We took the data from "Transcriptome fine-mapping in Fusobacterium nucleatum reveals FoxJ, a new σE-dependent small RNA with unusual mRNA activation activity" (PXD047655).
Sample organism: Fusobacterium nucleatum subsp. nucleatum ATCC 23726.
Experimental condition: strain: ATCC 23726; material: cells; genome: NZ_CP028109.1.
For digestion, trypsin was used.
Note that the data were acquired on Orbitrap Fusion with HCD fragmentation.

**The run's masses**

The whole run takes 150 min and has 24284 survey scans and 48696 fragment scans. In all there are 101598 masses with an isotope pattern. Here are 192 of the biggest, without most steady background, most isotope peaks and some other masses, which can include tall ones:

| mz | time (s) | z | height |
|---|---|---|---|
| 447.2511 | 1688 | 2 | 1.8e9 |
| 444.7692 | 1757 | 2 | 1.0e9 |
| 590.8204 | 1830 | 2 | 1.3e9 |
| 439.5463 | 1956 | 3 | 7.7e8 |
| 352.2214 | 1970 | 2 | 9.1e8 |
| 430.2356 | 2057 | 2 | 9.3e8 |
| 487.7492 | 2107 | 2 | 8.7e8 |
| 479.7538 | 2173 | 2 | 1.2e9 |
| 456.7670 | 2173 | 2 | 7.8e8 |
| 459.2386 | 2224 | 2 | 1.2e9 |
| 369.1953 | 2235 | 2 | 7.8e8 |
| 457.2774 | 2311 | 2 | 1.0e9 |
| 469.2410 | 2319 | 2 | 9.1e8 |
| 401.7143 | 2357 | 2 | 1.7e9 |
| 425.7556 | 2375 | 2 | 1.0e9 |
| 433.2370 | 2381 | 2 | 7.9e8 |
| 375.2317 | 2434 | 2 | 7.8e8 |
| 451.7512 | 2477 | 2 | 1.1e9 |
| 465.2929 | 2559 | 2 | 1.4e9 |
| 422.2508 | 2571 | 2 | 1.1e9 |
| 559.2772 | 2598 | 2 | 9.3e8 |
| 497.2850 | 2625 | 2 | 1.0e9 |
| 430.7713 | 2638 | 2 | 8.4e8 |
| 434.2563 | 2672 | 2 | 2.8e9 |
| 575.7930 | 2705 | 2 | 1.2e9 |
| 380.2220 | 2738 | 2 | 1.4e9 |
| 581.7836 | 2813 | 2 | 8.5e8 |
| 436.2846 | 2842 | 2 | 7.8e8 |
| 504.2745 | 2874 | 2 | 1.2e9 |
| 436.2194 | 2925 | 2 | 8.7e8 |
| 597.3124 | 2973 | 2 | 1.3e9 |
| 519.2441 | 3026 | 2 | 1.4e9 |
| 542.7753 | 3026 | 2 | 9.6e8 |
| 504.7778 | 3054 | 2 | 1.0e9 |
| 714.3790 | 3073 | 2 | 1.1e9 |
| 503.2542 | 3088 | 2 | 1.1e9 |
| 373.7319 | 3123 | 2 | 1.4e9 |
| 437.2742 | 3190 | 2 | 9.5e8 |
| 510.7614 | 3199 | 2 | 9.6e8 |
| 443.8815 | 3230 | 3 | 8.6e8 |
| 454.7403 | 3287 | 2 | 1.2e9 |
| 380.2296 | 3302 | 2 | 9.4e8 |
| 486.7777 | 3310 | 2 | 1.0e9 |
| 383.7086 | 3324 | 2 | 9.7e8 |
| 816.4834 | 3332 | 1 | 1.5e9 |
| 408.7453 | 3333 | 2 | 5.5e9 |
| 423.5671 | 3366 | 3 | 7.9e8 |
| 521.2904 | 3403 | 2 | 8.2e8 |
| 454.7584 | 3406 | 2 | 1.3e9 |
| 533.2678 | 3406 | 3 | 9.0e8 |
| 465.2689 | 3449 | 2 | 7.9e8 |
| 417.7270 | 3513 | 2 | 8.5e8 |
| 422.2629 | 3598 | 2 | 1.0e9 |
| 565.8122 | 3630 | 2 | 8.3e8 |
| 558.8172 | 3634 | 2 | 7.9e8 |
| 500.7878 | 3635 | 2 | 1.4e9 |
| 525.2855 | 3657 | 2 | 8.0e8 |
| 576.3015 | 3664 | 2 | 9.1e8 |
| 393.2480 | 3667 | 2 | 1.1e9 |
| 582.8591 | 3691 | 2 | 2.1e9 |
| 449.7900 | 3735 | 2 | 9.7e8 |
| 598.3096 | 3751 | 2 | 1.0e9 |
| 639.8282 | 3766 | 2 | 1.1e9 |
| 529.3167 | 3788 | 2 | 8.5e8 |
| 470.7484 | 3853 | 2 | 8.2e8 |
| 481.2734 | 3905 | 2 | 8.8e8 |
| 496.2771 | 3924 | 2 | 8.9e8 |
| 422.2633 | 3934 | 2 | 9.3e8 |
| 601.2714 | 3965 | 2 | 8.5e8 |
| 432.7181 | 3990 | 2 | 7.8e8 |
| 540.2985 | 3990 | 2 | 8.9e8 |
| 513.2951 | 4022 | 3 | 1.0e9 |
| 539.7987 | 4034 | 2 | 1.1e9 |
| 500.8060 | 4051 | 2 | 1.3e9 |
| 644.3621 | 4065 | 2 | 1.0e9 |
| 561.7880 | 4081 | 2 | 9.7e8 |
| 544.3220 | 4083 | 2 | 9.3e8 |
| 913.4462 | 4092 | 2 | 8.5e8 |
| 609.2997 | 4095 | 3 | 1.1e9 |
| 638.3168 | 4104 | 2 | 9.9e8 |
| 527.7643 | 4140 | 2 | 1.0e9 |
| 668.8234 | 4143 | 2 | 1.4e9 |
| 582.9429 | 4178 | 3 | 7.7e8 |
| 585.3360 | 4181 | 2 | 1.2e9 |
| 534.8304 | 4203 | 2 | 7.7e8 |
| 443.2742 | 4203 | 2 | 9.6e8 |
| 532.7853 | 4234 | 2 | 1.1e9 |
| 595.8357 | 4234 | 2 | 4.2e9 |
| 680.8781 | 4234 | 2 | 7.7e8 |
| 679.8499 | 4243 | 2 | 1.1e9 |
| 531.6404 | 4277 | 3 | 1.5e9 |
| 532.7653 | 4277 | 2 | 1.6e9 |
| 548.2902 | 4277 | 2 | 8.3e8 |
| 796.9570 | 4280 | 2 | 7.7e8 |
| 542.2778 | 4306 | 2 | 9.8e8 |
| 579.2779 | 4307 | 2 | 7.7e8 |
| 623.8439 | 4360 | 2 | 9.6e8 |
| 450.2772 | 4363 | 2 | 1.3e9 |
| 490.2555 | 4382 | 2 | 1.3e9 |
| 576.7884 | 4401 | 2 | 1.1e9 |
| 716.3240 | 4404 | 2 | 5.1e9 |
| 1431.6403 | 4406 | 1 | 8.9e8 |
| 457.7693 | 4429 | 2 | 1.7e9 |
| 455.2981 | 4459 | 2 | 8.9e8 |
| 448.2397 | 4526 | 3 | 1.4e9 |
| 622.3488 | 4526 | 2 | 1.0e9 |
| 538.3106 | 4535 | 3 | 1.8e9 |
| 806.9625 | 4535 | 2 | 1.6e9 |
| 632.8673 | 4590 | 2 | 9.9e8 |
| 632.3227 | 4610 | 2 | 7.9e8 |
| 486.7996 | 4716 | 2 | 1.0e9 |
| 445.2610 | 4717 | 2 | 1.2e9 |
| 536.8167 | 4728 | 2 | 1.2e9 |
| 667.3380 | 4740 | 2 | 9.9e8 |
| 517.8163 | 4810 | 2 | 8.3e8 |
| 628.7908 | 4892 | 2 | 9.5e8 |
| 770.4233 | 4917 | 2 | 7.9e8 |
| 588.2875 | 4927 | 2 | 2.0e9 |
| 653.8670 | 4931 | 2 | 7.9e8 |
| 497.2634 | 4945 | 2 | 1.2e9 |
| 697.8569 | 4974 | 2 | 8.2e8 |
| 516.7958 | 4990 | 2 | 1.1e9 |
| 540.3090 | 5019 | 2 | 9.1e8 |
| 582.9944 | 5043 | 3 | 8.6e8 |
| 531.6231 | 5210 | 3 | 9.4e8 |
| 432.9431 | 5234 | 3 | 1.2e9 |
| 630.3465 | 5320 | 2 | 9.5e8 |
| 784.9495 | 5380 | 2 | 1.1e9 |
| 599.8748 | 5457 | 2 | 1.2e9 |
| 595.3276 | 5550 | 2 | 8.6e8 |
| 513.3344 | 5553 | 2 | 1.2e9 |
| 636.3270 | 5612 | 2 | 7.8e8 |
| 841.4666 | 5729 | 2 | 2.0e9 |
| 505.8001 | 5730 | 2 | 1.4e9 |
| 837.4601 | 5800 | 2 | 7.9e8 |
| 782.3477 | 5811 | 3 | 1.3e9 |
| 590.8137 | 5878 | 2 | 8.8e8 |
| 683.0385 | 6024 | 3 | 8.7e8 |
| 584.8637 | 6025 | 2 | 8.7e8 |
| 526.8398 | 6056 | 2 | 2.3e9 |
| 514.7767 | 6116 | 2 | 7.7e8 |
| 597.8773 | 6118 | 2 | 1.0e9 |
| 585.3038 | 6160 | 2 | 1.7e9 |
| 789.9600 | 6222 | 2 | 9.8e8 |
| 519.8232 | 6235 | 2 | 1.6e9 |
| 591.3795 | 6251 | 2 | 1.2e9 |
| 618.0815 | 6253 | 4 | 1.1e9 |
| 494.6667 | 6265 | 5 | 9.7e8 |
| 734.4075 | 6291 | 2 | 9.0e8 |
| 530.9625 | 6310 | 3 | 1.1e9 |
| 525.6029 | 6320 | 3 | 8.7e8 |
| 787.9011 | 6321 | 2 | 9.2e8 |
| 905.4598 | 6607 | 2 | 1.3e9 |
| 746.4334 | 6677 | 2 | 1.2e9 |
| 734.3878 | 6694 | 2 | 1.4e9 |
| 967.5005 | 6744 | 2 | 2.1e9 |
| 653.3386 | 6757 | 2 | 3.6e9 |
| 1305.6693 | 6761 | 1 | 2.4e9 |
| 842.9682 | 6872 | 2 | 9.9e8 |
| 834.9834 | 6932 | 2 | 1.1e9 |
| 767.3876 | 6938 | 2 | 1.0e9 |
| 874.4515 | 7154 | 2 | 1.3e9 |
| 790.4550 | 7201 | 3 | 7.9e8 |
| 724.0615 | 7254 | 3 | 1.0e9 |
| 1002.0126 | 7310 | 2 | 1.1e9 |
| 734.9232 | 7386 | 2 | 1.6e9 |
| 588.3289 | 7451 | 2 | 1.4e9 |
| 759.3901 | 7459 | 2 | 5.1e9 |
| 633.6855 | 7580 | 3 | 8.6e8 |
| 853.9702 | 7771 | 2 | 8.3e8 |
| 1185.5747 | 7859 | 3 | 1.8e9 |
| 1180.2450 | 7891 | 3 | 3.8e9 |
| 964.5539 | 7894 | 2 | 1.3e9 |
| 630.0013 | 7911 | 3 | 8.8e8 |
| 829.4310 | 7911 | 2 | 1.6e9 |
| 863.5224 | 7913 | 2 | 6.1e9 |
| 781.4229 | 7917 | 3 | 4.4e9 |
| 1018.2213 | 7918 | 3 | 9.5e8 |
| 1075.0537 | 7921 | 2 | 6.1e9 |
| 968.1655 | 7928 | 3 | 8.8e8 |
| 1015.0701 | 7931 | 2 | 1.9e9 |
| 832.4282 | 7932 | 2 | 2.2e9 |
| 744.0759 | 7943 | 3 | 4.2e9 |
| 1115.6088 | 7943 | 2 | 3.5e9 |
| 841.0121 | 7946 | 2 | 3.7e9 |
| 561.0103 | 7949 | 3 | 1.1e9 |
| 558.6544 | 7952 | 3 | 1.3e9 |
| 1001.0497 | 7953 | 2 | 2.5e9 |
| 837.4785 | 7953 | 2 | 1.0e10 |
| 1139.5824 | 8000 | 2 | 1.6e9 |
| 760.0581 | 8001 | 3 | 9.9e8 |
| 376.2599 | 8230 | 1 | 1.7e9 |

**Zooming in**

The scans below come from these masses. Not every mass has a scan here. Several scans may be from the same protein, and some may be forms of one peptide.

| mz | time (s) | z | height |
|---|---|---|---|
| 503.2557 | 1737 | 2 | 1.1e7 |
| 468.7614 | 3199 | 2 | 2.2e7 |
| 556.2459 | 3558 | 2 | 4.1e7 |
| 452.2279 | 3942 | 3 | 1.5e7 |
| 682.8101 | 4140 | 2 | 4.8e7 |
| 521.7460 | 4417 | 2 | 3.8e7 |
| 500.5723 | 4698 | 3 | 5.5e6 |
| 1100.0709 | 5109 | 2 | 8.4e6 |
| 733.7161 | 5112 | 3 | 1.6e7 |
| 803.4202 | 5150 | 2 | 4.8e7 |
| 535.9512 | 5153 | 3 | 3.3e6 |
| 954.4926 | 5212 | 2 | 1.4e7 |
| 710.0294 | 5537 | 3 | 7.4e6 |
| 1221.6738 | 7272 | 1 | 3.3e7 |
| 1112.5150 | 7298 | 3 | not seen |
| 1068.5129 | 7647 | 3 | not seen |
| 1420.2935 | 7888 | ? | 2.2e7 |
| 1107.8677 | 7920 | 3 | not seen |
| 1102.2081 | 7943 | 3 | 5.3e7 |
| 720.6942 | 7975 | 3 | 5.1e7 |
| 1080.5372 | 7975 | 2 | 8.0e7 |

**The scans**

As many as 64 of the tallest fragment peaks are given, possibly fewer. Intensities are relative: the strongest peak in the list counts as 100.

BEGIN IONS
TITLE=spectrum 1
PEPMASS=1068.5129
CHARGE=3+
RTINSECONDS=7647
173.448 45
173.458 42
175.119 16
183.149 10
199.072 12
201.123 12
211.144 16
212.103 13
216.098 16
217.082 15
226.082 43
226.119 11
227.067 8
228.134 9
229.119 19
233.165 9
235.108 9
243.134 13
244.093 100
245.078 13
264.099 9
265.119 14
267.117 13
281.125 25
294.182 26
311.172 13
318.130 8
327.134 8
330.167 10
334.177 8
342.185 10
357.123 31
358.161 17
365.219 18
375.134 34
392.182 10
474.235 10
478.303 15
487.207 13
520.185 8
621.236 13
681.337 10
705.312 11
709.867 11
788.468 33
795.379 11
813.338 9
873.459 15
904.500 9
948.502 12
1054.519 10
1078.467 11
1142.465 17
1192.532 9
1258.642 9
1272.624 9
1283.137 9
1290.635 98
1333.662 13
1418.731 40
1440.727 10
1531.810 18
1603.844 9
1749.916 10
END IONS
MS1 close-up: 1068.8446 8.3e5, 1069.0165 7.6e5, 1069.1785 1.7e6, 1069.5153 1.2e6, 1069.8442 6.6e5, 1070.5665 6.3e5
Candidate sequences:
* ENMYTSEIDELEFAIKPMNC(+57.02)PGGVLAFK (90%)
Interpreted peaks: 294.182 is y2; 365.219 is y3; 478.303 is y4; 788.468 is y8; 948.502 is y9; 1290.635 is y12; 1418.731 is y13; 709.867 is y13²⁺; 1531.810 is y14; 1749.916 is y16; 1283.137 is y23²⁺; 1333.662 is y24²⁺; 244.093 is b2; 375.134 is b3; 226.082 is b2-H2O; 227.067 is b2-NH3; 357.123 is b3-H2O; 520.185 is b4-H2O; 621.236 is b5-H2O; 216.098 is a2; 199.072 is SE-H2O internal; 201.123 is ID-CO internal; 212.103 is PGG internal; 217.082 is SE internal; 229.119 is ID internal; 243.134 is EI internal; 245.078 is DE internal; 265.119 is YT internal; 311.172 is PGGV internal; 318.130 is TSE internal; 330.167 is SEI internal; 358.161 is EID internal; 487.207 is EIDE internal

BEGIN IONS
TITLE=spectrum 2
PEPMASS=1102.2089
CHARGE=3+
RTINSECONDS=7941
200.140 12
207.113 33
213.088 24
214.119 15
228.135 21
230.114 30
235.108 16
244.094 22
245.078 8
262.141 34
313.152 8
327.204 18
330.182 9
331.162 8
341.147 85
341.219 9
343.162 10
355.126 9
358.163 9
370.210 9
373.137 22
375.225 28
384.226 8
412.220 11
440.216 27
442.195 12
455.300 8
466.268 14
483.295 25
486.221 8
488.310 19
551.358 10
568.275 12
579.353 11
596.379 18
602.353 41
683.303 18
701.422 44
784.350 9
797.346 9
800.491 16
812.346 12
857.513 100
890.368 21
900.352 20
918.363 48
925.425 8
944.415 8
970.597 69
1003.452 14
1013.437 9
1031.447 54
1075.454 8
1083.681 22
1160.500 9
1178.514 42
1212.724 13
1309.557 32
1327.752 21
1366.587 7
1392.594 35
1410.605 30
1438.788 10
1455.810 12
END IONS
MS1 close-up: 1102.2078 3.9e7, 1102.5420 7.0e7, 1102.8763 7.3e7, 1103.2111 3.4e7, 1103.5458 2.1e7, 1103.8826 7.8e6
Candidate sequences:
* SFTQDDSHIFMTPDQVQDEIIGVVNLIDK (99%)
Interpreted peaks: 262.141 is y2; 375.225 is y3; 488.310 is y4; 602.353 is y5; 701.422 is y6; 800.491 is y7; 857.513 is y8; 970.597 is y9; 1083.681 is y10; 1212.724 is y11; 1327.752 is y12; 1455.810 is y13; 235.108 is b2; 918.363 is b8; 1031.447 is b9; 1178.514 is b10; 1309.557 is b11; 1410.605 is b12; 1438.788 is y13-NH3; 900.352 is b8-H2O; 1013.437 is b9-H2O; 1160.500 is b10-H2O; 1392.594 is b12-H2O; 207.113 is a2; 890.368 is a8; 1003.452 is a9; 200.140 is QV-CO internal; 213.088 is PD internal; 214.119 is VN internal; 228.135 is QV internal; 230.114 is TQ internal; 244.094 is QD internal; 245.078 is DE internal; 327.204 is VNL internal; 341.147 is PDQ internal; 341.219 is NLI internal; 343.162 is DQV internal; 355.126 is QDE-H2O internal; 358.163 is DEI internal; 370.210 is GVVN internal; 373.137 is QDE internal; 440.216 is PDQV internal; 442.195 is TPDQ internal; 486.221 is QDEI internal; 568.275 is PDQVQ internal; 683.303 is PDQVQD internal

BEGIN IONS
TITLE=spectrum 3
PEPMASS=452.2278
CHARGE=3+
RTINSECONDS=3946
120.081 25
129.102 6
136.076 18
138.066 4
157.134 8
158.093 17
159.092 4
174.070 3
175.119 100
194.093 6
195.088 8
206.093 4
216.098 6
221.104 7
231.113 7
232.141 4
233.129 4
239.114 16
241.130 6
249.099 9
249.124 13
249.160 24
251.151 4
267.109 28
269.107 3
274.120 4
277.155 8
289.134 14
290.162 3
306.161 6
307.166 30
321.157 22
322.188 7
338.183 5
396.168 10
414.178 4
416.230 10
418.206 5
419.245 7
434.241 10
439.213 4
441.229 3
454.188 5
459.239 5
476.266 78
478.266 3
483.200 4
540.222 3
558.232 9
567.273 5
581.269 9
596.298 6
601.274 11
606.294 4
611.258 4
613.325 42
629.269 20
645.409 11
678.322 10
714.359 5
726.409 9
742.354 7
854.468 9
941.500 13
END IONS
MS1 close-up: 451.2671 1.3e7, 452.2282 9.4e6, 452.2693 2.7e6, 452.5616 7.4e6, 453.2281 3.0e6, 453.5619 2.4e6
Candidate sequences:
* HEFSGALHGLMR (99%)
Interpreted peaks: 175.119 is y1; 306.161 is y2; 419.245 is y3; 476.266 is y4; 613.325 is y5; 307.166 is y5²⁺; 726.409 is y6; 854.468 is y8; 941.500 is y9; 267.109 is b2; 414.178 is b3; 558.232 is b5; 629.269 is b6; 742.354 is b7; 158.093 is y1-NH3; 289.134 is y2-NH3; 459.239 is y4-NH3; 596.298 is y5-NH3; 249.099 is b2-H2O; 396.168 is b3-H2O; 483.200 is b4-H2O; 540.222 is b5-H2O; 611.258 is b6-H2O; 239.114 is a2; 601.274 is a6; 714.359 is a7; 195.088 is HG internal; 216.098 is SGA internal; 251.151 is LH internal; 322.188 is ALH internal; 439.213 is HGLM internal; 120.081 is imm. F

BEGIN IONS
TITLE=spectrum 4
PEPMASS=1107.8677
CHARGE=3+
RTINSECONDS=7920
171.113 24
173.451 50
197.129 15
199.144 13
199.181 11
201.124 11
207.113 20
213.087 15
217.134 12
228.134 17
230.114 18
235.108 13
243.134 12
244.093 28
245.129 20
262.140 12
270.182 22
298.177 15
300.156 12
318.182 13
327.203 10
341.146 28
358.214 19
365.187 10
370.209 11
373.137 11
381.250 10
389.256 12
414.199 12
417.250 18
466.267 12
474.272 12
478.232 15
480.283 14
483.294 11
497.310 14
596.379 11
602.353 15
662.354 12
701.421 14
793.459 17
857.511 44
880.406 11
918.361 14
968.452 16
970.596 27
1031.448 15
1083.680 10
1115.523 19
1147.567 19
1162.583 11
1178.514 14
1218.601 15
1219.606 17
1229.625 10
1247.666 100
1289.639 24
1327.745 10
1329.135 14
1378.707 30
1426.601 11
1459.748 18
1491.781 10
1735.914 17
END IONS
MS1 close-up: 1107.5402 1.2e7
Candidate sequences:
* SFTQDDSHIFM(+15.99)TPDQ(+0.98)VQDEIIGVVNLIDK (30%)
* SFTQDDSHIFM(+15.99)TPDQVQDEIIGVVNLIDK at M+1 (30%)
* SFTQDDSHIFM(+15.99)TPDQVQ(+0.98)DEIIGVVNLIDK (25%)
Interpreted peaks for the first candidate: 262.140 is y2; 602.353 is y5; 701.421 is y6; 857.511 is y8; 970.596 is y9; 1083.680 is y10; 1327.745 is y12; 235.108 is b2; 918.361 is b8; 1031.448 is b9; 1178.514 is b10; 1426.601 is b12; 207.113 is a2

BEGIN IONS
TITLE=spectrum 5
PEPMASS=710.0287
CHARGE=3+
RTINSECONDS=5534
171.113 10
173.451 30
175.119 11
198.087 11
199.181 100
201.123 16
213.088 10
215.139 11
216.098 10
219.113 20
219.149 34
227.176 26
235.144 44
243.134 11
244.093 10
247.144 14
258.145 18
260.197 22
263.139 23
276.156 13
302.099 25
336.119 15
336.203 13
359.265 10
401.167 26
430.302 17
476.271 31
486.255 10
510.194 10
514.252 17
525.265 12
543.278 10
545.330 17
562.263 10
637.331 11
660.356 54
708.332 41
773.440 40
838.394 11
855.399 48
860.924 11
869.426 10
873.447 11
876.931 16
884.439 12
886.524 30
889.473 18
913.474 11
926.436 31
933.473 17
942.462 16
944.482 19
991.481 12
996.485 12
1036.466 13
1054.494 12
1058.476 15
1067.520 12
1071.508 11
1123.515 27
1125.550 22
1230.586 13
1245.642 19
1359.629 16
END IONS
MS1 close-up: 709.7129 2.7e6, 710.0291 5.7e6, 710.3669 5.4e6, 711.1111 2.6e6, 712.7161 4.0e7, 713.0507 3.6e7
Candidate sequences: no confident match

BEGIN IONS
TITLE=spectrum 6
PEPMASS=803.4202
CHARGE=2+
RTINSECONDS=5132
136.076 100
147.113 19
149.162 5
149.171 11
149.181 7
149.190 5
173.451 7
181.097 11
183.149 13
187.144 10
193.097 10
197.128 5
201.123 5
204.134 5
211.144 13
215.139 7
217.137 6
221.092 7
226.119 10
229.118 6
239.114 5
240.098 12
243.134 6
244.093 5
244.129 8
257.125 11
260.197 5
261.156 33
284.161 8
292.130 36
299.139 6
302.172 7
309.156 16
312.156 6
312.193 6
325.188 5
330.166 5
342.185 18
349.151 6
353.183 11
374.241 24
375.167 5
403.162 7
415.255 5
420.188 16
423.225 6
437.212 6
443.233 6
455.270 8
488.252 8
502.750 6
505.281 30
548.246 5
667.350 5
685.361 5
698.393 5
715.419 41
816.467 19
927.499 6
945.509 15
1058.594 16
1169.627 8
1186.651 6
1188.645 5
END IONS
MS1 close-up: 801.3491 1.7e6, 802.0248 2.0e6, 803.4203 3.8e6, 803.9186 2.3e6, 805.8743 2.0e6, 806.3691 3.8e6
Candidate sequences:
* AGYQQLETPIMLNK (99%)
Interpreted peaks: 147.113 is y1; 261.156 is y2; 374.241 is y3; 505.281 is y4; 715.419 is y6; 816.467 is y7; 945.509 is y8; 1058.594 is y9; 1186.651 is y10; 292.130 is b3; 420.188 is b4; 548.246 is b5; 244.129 is y2-NH3; 488.252 is y4-NH3; 698.393 is y6-NH3; 927.499 is y8-H2O; 1169.627 is y10-NH3; 403.162 is b4-NH3; 183.149 is PI-CO internal; 193.097 is GY-CO internal; 211.144 is PI internal; 215.139 is LE-CO internal; 221.092 is GY internal; 243.134 is LE internal; 257.125 is QQ internal; 312.193 is TPI internal; 342.185 is PIM internal; 349.151 is GYQ internal; 443.233 is TPIM internal; 455.270 is PIML internal; 136.076 is imm. Y

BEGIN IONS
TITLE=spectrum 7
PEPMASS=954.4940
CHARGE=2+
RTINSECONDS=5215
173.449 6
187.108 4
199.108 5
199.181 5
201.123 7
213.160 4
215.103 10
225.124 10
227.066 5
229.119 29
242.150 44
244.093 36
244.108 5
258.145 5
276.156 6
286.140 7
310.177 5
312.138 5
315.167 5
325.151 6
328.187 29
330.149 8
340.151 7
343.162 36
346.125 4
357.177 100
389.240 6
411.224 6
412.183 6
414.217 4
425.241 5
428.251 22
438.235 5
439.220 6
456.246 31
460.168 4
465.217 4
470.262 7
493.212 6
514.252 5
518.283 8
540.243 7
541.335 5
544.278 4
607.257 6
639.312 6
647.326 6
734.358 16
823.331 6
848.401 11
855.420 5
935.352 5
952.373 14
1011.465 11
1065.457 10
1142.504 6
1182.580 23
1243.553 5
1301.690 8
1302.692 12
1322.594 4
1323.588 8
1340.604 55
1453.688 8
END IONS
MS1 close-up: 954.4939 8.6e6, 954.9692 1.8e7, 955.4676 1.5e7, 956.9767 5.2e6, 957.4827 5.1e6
Candidate sequences:
* VEVVEGIPQGEQVSFYK (90%)
Interpreted peaks: 310.177 is y2; 544.278 is y4; 1182.580 is y10; 229.119 is b2; 328.187 is b3; 201.123 is a2
Further peaks fit a co-eluting peptide: IQDVLPTMYNSEEIEK [z=2] - 242.150 is b2; 276.156 is y2; 357.177 is b3; 389.240 is y3; 456.246 is b4; 518.283 is y4; 647.326 is y5; 734.358 is y6; 848.401 is y7; 1011.465 is y8; 1142.504 is y9; 1243.553 is y10; 1340.604 is y11; 1453.688 is y12

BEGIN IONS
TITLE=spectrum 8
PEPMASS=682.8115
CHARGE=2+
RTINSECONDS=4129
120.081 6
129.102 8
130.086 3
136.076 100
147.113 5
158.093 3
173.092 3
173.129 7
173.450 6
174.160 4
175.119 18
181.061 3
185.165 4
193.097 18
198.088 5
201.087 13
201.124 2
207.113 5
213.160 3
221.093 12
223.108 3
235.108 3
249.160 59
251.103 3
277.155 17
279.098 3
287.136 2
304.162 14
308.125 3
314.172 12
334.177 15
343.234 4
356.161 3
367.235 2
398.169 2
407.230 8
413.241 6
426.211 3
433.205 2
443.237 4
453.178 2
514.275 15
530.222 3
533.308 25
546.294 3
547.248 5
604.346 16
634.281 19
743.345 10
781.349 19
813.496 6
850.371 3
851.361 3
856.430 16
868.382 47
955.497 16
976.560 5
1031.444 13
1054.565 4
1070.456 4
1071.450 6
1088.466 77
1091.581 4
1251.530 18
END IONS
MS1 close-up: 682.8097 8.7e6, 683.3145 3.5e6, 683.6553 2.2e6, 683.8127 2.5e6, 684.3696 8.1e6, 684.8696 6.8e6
Candidate sequences:
* IYGYSFSNEER (99%)
Interpreted peaks: 175.119 is y1; 304.162 is y2; 433.205 is y3; 547.248 is y4; 634.281 is y5; 781.349 is y6; 868.382 is y7; 1031.444 is y8; 1088.466 is y9; 1251.530 is y10; 277.155 is b2; 334.177 is b3; 158.093 is y1-NH3; 287.136 is y2-NH3; 530.222 is y4-NH3; 850.371 is y7-H2O; 851.361 is y7-NH3; 1070.456 is y9-H2O; 1071.450 is y9-NH3; 249.160 is a2; 193.097 is YG-CO internal; 207.113 is SF-CO internal; 221.093 is YG internal; 223.108 is YS-CO internal; 235.108 is SF internal; 251.103 is YS internal; 308.125 is GYS internal; 398.169 is YSF internal; 120.081 is imm. F; 136.076 is imm. Y

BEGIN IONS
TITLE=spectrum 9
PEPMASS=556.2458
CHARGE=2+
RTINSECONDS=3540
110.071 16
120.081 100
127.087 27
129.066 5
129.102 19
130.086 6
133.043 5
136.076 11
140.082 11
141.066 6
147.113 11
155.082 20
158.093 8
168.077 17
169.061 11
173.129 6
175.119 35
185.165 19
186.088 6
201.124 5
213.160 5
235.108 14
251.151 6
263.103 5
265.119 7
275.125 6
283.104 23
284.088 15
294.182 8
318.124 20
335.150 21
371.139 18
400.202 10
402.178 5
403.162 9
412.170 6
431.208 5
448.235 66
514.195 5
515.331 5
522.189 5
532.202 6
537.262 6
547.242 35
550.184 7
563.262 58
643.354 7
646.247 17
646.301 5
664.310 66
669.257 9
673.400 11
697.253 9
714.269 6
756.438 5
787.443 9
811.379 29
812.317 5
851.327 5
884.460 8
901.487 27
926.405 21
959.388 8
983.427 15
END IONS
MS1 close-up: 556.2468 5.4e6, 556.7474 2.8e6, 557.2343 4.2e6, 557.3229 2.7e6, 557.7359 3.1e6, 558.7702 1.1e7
Candidate sequences:
* QGDFTDLC(+57.02)R (99%)
Interpreted peaks: 175.119 is y1; 335.150 is y2; 448.235 is y3; 563.262 is y4; 664.310 is y5; 811.379 is y6; 926.405 is y7; 983.427 is y8; 186.088 is b2; 318.124 is y2-NH3; 431.208 is y3-NH3; 646.301 is y5-H2O; 168.077 is b2-H2O; 169.061 is b2-NH3; 283.104 is b3-H2O; 284.088 is b3-NH3; 532.202 is b5-NH3; 646.247 is b6-H2O; 158.093 is a2; 547.242 is prec-H2O²⁺; 235.108 is DF-CO internal; 263.103 is DF internal; 120.081 is imm. F; 133.043 is imm. C(cam)

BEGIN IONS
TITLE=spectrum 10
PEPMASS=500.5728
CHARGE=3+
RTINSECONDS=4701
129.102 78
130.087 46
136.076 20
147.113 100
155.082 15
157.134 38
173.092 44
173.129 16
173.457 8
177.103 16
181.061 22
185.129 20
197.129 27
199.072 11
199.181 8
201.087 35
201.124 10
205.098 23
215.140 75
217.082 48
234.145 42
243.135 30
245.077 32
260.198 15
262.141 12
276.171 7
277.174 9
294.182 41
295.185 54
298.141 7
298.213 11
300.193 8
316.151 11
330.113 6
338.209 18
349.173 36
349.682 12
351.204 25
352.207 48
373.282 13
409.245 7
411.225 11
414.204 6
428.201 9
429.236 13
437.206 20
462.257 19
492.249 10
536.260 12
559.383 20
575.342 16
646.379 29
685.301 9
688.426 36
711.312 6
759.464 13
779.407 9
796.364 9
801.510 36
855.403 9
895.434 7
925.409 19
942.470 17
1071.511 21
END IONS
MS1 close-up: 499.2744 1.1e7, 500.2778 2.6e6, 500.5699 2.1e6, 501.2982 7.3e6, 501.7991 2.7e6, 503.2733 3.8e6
Candidate sequences:
* DEAIEYFRDVDK (99%)
Interpreted peaks: 147.113 is y1; 262.141 is y2; 779.407 is y6; 942.470 is y7; 1071.511 is y8; 536.260 is y8²⁺; 245.077 is b2; 129.102 is y1-H2O; 130.087 is y1-NH3; 217.082 is a2; 136.076 is imm. Y
Further peaks fit a co-eluting peptide: AEIESVLLK [z=2] - 201.087 is b2; 260.198 is y2; 373.282 is y3; 559.383 is y5; 688.426 is y6; 801.510 is y7

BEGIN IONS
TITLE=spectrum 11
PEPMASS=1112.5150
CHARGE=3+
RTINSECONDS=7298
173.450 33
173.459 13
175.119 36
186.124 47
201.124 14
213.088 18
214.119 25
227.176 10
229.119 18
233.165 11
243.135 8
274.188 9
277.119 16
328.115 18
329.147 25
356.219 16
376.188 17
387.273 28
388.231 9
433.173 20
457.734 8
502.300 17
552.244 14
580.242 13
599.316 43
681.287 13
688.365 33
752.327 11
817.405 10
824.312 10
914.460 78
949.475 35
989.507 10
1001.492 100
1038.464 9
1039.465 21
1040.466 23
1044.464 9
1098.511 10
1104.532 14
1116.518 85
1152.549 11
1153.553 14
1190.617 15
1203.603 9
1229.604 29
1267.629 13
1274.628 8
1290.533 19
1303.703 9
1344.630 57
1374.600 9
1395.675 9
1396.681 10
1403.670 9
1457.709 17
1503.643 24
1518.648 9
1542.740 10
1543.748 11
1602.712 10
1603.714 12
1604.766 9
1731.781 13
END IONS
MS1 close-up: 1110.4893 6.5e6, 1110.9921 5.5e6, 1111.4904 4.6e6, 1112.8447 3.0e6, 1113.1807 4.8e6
Candidate sequences:
* NVDMSYILDHDAEVEFIDIDSPEGEDIVR (99%)
Interpreted peaks: 175.119 is y1; 274.188 is y2; 387.273 is y3; 502.300 is y4; 688.365 is y6; 817.405 is y7; 914.460 is y8; 457.734 is y8²⁺; 1001.492 is y9; 1116.518 is y10; 1229.604 is y11; 1344.630 is y12; 1457.709 is y13; 214.119 is b2; 329.147 is b3; 1374.600 is b12; 1503.643 is b13; 752.327 is b13²⁺; 1602.712 is b14; 1098.511 is y10-H2O; 186.124 is a2; 201.124 is LD-CO internal; 227.176 is IL internal; 229.119 is LD internal; 277.119 is EF internal; 376.188 is VEF internal; 433.173 is VDMS internal; 1603.714 is b14 13C

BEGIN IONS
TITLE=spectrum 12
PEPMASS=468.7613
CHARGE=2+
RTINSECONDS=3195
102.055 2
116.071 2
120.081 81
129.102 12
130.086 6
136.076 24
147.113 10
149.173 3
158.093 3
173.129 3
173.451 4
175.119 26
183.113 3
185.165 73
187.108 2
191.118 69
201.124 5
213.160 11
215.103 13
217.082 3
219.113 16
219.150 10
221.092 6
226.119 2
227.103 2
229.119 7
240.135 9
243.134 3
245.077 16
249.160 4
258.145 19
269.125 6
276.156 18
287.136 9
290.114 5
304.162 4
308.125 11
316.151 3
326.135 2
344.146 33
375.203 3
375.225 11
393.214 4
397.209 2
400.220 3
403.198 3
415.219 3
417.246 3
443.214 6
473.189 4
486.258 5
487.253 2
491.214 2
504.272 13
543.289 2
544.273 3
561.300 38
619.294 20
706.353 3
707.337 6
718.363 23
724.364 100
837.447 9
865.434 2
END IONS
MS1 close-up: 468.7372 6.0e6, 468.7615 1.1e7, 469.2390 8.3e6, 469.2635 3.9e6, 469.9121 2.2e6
Candidate sequences:
* VIYGSIER (99%)
Interpreted peaks: 175.119 is y1; 304.162 is y2; 417.246 is y3; 561.300 is y5; 724.364 is y6; 837.447 is y7; 213.160 is b2; 158.093 is y1-NH3; 287.136 is y2-NH3; 400.220 is y3-NH3; 487.253 is y4-NH3; 543.289 is y5-H2O; 544.273 is y5-NH3; 706.353 is y6-H2O; 707.337 is y6-NH3; 185.165 is a2; 173.129 is SI-CO internal; 183.113 is SI-H2O internal; 201.124 is SI internal; 221.092 is YG internal; 240.135 is GSI-H2O internal; 243.134 is IE internal; 258.145 is GSI internal; 290.114 is YGS-H2O internal; 308.125 is YGS internal; 102.055 is imm. E; 136.076 is imm. Y

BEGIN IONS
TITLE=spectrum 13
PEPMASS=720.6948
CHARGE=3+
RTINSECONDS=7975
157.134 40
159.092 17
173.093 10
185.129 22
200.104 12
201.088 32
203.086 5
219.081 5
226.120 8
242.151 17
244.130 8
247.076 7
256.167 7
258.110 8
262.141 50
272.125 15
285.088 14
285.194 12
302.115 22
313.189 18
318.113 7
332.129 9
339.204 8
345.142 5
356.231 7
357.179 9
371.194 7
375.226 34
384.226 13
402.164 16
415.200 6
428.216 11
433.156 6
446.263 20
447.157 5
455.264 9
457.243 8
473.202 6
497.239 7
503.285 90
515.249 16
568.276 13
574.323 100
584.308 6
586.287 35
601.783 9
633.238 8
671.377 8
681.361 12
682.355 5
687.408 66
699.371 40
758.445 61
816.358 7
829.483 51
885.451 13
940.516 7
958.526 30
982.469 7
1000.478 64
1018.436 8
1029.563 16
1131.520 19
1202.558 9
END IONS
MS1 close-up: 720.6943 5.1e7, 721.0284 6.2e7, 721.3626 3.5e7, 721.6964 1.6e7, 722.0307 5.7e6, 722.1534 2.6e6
Candidate sequences:
* AIGSQEIWDMAEAALAGALDK (99%)
Interpreted peaks: 262.141 is y2; 375.226 is y3; 446.263 is y4; 503.285 is y5; 574.323 is y6; 687.408 is y7; 758.445 is y8; 829.483 is y9; 958.526 is y10; 1029.563 is y11; 185.129 is b2; 242.151 is b3; 457.243 is b5; 586.287 is b6; 699.371 is b7; 885.451 is b8; 1000.478 is b9; 1131.520 is b10; 1202.558 is b11; 244.130 is y2-H2O; 940.516 is y10-H2O; 568.276 is b6-H2O; 681.361 is b7-H2O; 982.469 is b9-H2O; 157.134 is a2; 671.377 is a7; 173.093 is AE-CO internal; 200.104 is AGA internal; 201.088 is AE internal; 203.086 is MA internal; 219.081 is DM-CO internal; 247.076 is DM internal; 256.167 is AAL internal; 258.110 is QE internal; 272.125 is AEA internal; 302.115 is WD internal; 313.189 is ALAG internal; 318.113 is DMA internal; 332.129 is MAE internal; 345.142 is SQE internal; 357.179 is GALD internal; 371.194 is QEI internal; 402.164 is GSQE internal; 415.200 is IWD internal; 433.156 is WDM internal; 447.157 is DMAE internal; 159.092 is imm. W

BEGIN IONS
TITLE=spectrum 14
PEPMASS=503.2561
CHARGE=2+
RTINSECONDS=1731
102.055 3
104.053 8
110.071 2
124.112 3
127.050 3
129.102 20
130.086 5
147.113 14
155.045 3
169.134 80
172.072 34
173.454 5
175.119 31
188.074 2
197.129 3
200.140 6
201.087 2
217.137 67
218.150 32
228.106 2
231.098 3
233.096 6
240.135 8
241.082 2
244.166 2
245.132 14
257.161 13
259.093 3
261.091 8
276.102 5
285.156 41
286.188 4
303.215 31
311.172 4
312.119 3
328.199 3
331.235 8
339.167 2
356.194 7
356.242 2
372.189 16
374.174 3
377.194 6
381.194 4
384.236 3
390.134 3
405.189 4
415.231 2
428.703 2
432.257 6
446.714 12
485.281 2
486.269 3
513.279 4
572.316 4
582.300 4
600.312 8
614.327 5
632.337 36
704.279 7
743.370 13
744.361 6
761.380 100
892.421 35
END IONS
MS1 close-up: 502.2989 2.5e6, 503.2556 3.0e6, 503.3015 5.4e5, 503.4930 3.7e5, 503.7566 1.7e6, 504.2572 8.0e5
Candidate sequences:
* LMEEAEKR (99%)
Interpreted peaks: 175.119 is y1; 303.215 is y2; 432.257 is y3; 632.337 is y5; 761.380 is y6; 381.194 is y6²⁺; 892.421 is y7; 446.714 is y7²⁺; 245.132 is b2; 374.174 is b3; 286.188 is y2-NH3; 415.231 is y3-NH3; 485.281 is y4-H2O; 486.269 is y4-NH3; 614.327 is y5-H2O; 743.370 is y6-H2O; 372.189 is y6-H2O²⁺; 217.137 is a2; 201.087 is EA internal; 231.098 is EE-CO internal; 233.096 is ME-CO internal; 241.082 is EE-H2O internal; 259.093 is EE internal; 261.091 is ME internal; 390.134 is MEE internal; 102.055 is imm. E; 104.053 is imm. M

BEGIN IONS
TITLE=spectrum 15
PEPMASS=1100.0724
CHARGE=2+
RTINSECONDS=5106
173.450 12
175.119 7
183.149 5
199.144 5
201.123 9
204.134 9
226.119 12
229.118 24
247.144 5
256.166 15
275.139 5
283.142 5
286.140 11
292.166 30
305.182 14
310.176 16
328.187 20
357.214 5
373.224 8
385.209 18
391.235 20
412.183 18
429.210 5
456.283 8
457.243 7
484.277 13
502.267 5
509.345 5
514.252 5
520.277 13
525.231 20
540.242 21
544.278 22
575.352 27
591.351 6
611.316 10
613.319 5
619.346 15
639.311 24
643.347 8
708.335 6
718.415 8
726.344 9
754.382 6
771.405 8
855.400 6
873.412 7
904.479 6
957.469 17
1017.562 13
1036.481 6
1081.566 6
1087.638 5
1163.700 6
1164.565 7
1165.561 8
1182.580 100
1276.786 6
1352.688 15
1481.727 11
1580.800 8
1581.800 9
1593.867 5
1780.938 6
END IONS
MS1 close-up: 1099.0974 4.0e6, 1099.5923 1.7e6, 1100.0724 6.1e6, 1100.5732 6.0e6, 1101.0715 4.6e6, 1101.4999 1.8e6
Against scan 7, this peptide measures about 291.16 Da heavier. Recurring here: that scan's y2, y4 and y10. Shifted by that mass: that scan's b2 to 520.277 (b4 here), b3 to 619.346 (b5 here).
Candidate sequences:
* YKVEVVEGIPQGEQVSFYK (99%)
Interpreted peaks: 310.176 is y2; 457.243 is y3; 544.278 is y4; 643.347 is y5; 771.405 is y6; 957.469 is y8; 1182.580 is y10; 1352.688 is y12; 1481.727 is y13; 1580.800 is y14; 292.166 is b2; 391.235 is b3; 520.277 is b4; 619.346 is b5; 718.415 is b6; 904.479 is b8; 1017.562 is b9; 754.382 is y6-NH3; 1164.565 is y10-H2O; 1165.561 is y10-NH3; 275.139 is b2-NH3; 373.224 is b3-H2O; 502.267 is b4-H2O; 591.351 is a5; 199.144 is VV internal; 201.123 is VE-CO internal; 226.119 is PQ internal; 229.118 is VE internal; 283.142 is PQG internal; 286.140 is VEG internal; 328.187 is VEV internal; 357.214 is KVE internal; 385.209 is VVEG internal; 412.183 is PQGE internal; 456.283 is KVEV internal; 540.242 is PQGEQ internal; 639.311 is PQGEQV internal; 1581.800 is y14 13C

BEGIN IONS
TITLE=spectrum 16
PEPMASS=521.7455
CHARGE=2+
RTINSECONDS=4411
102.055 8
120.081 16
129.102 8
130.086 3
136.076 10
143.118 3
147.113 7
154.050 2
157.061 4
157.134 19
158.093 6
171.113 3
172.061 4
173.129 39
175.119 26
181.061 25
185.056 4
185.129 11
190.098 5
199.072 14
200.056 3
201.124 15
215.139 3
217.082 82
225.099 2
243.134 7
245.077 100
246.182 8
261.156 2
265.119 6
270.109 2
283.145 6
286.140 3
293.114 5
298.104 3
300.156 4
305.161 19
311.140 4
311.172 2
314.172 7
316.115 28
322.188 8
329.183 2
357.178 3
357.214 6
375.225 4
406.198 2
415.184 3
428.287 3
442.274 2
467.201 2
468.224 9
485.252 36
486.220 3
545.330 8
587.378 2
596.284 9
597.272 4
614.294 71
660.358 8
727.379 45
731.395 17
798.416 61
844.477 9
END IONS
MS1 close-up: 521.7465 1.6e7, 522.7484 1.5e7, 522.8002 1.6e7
Compared with scan 10, this peptide measures about 457.22 Da lighter. Recurring here: scan 10's b2. Shifted by that mass: scan 10's y6 to 322.188 (y2 here), y7 to 485.252 (y3 here), y8 to 614.294 (y4 here).
Candidate sequences:
* DEAIEYFR (99%)
Interpreted peaks: 175.119 is y1; 322.188 is y2; 485.252 is y3; 614.294 is y4; 727.379 is y5; 798.416 is y6; 245.077 is b2; 316.115 is b3; 158.093 is y1-NH3; 305.161 is y2-NH3; 468.224 is y3-NH3; 596.284 is y4-H2O; 597.272 is y4-NH3; 298.104 is b3-H2O; 217.082 is a2; 157.134 is AI-CO internal; 185.129 is AI internal; 215.139 is IE-CO internal; 243.134 is IE internal; 265.119 is EY-CO internal; 283.145 is YF-CO internal; 293.114 is EY internal; 311.140 is YF internal; 314.172 is EAI internal; 406.198 is IEY internal; 102.055 is imm. E; 120.081 is imm. F; 136.076 is imm. Y

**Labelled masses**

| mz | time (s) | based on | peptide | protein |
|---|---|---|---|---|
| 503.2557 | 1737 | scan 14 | LMEEAEKR | thrS |
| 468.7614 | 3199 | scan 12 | VIYGSIER | thrS |
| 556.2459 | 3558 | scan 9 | QGDFTDLC(+57.02)R | thrS |
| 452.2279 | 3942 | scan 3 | HEFSGALHGLMR | thrS |
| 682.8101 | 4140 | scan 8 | IYGYSFSNEER | thrS |
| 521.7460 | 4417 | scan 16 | DEAIEYFR | thrS |
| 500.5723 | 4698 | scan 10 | DEAIEYFRDVDK | thrS |
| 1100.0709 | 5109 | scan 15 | YKVEVVEGIPQGEQVSFYK | thrS |
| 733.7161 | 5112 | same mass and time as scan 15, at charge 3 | YKVEVVEGIPQGEQVSFYK | thrS |
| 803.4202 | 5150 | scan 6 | AGYQQLETPIMLNK | thrS |
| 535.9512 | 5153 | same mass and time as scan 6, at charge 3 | AGYQQLETPIMLNK | thrS |
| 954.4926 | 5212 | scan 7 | VEVVEGIPQGEQVSFYK | thrS |
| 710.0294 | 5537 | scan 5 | unknown | - |
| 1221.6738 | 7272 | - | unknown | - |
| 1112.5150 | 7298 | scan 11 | NVDMSYILDHDAEVEFIDIDSPEGEDIVR | thrS |
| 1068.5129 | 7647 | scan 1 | ENMYTSEIDELEFAIKPMNC(+57.02)PGGVLAFK | thrS |
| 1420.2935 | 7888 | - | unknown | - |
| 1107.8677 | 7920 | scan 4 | SFTQDDSHIFM(+15.99)TPDQ(+0.98)VQDEIIGVVNLIDK (uncertain) | thrS |
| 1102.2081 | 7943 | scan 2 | SFTQDDSHIFMTPDQVQDEIIGVVNLIDK | thrS |
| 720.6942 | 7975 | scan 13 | AIGSQEIWDMAEAALAGALDK | thrS |
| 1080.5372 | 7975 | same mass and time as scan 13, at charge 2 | AIGSQEIWDMAEAALAGALDK | thrS |

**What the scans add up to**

- Scans 1, 2, 3, 4, 6, 7, 8, 9, 10, 11, 12, 13, 14, 15 and 16: 14 peptides of Threonine--tRNA ligase (thrS, Q8RFS6). These scans cover residues 25-53, 123-134, 137-164, 199-209, 216-223, 269-282, 296-323, 345-356, 359-387, 408-428 and 494-501 of its 620 residues.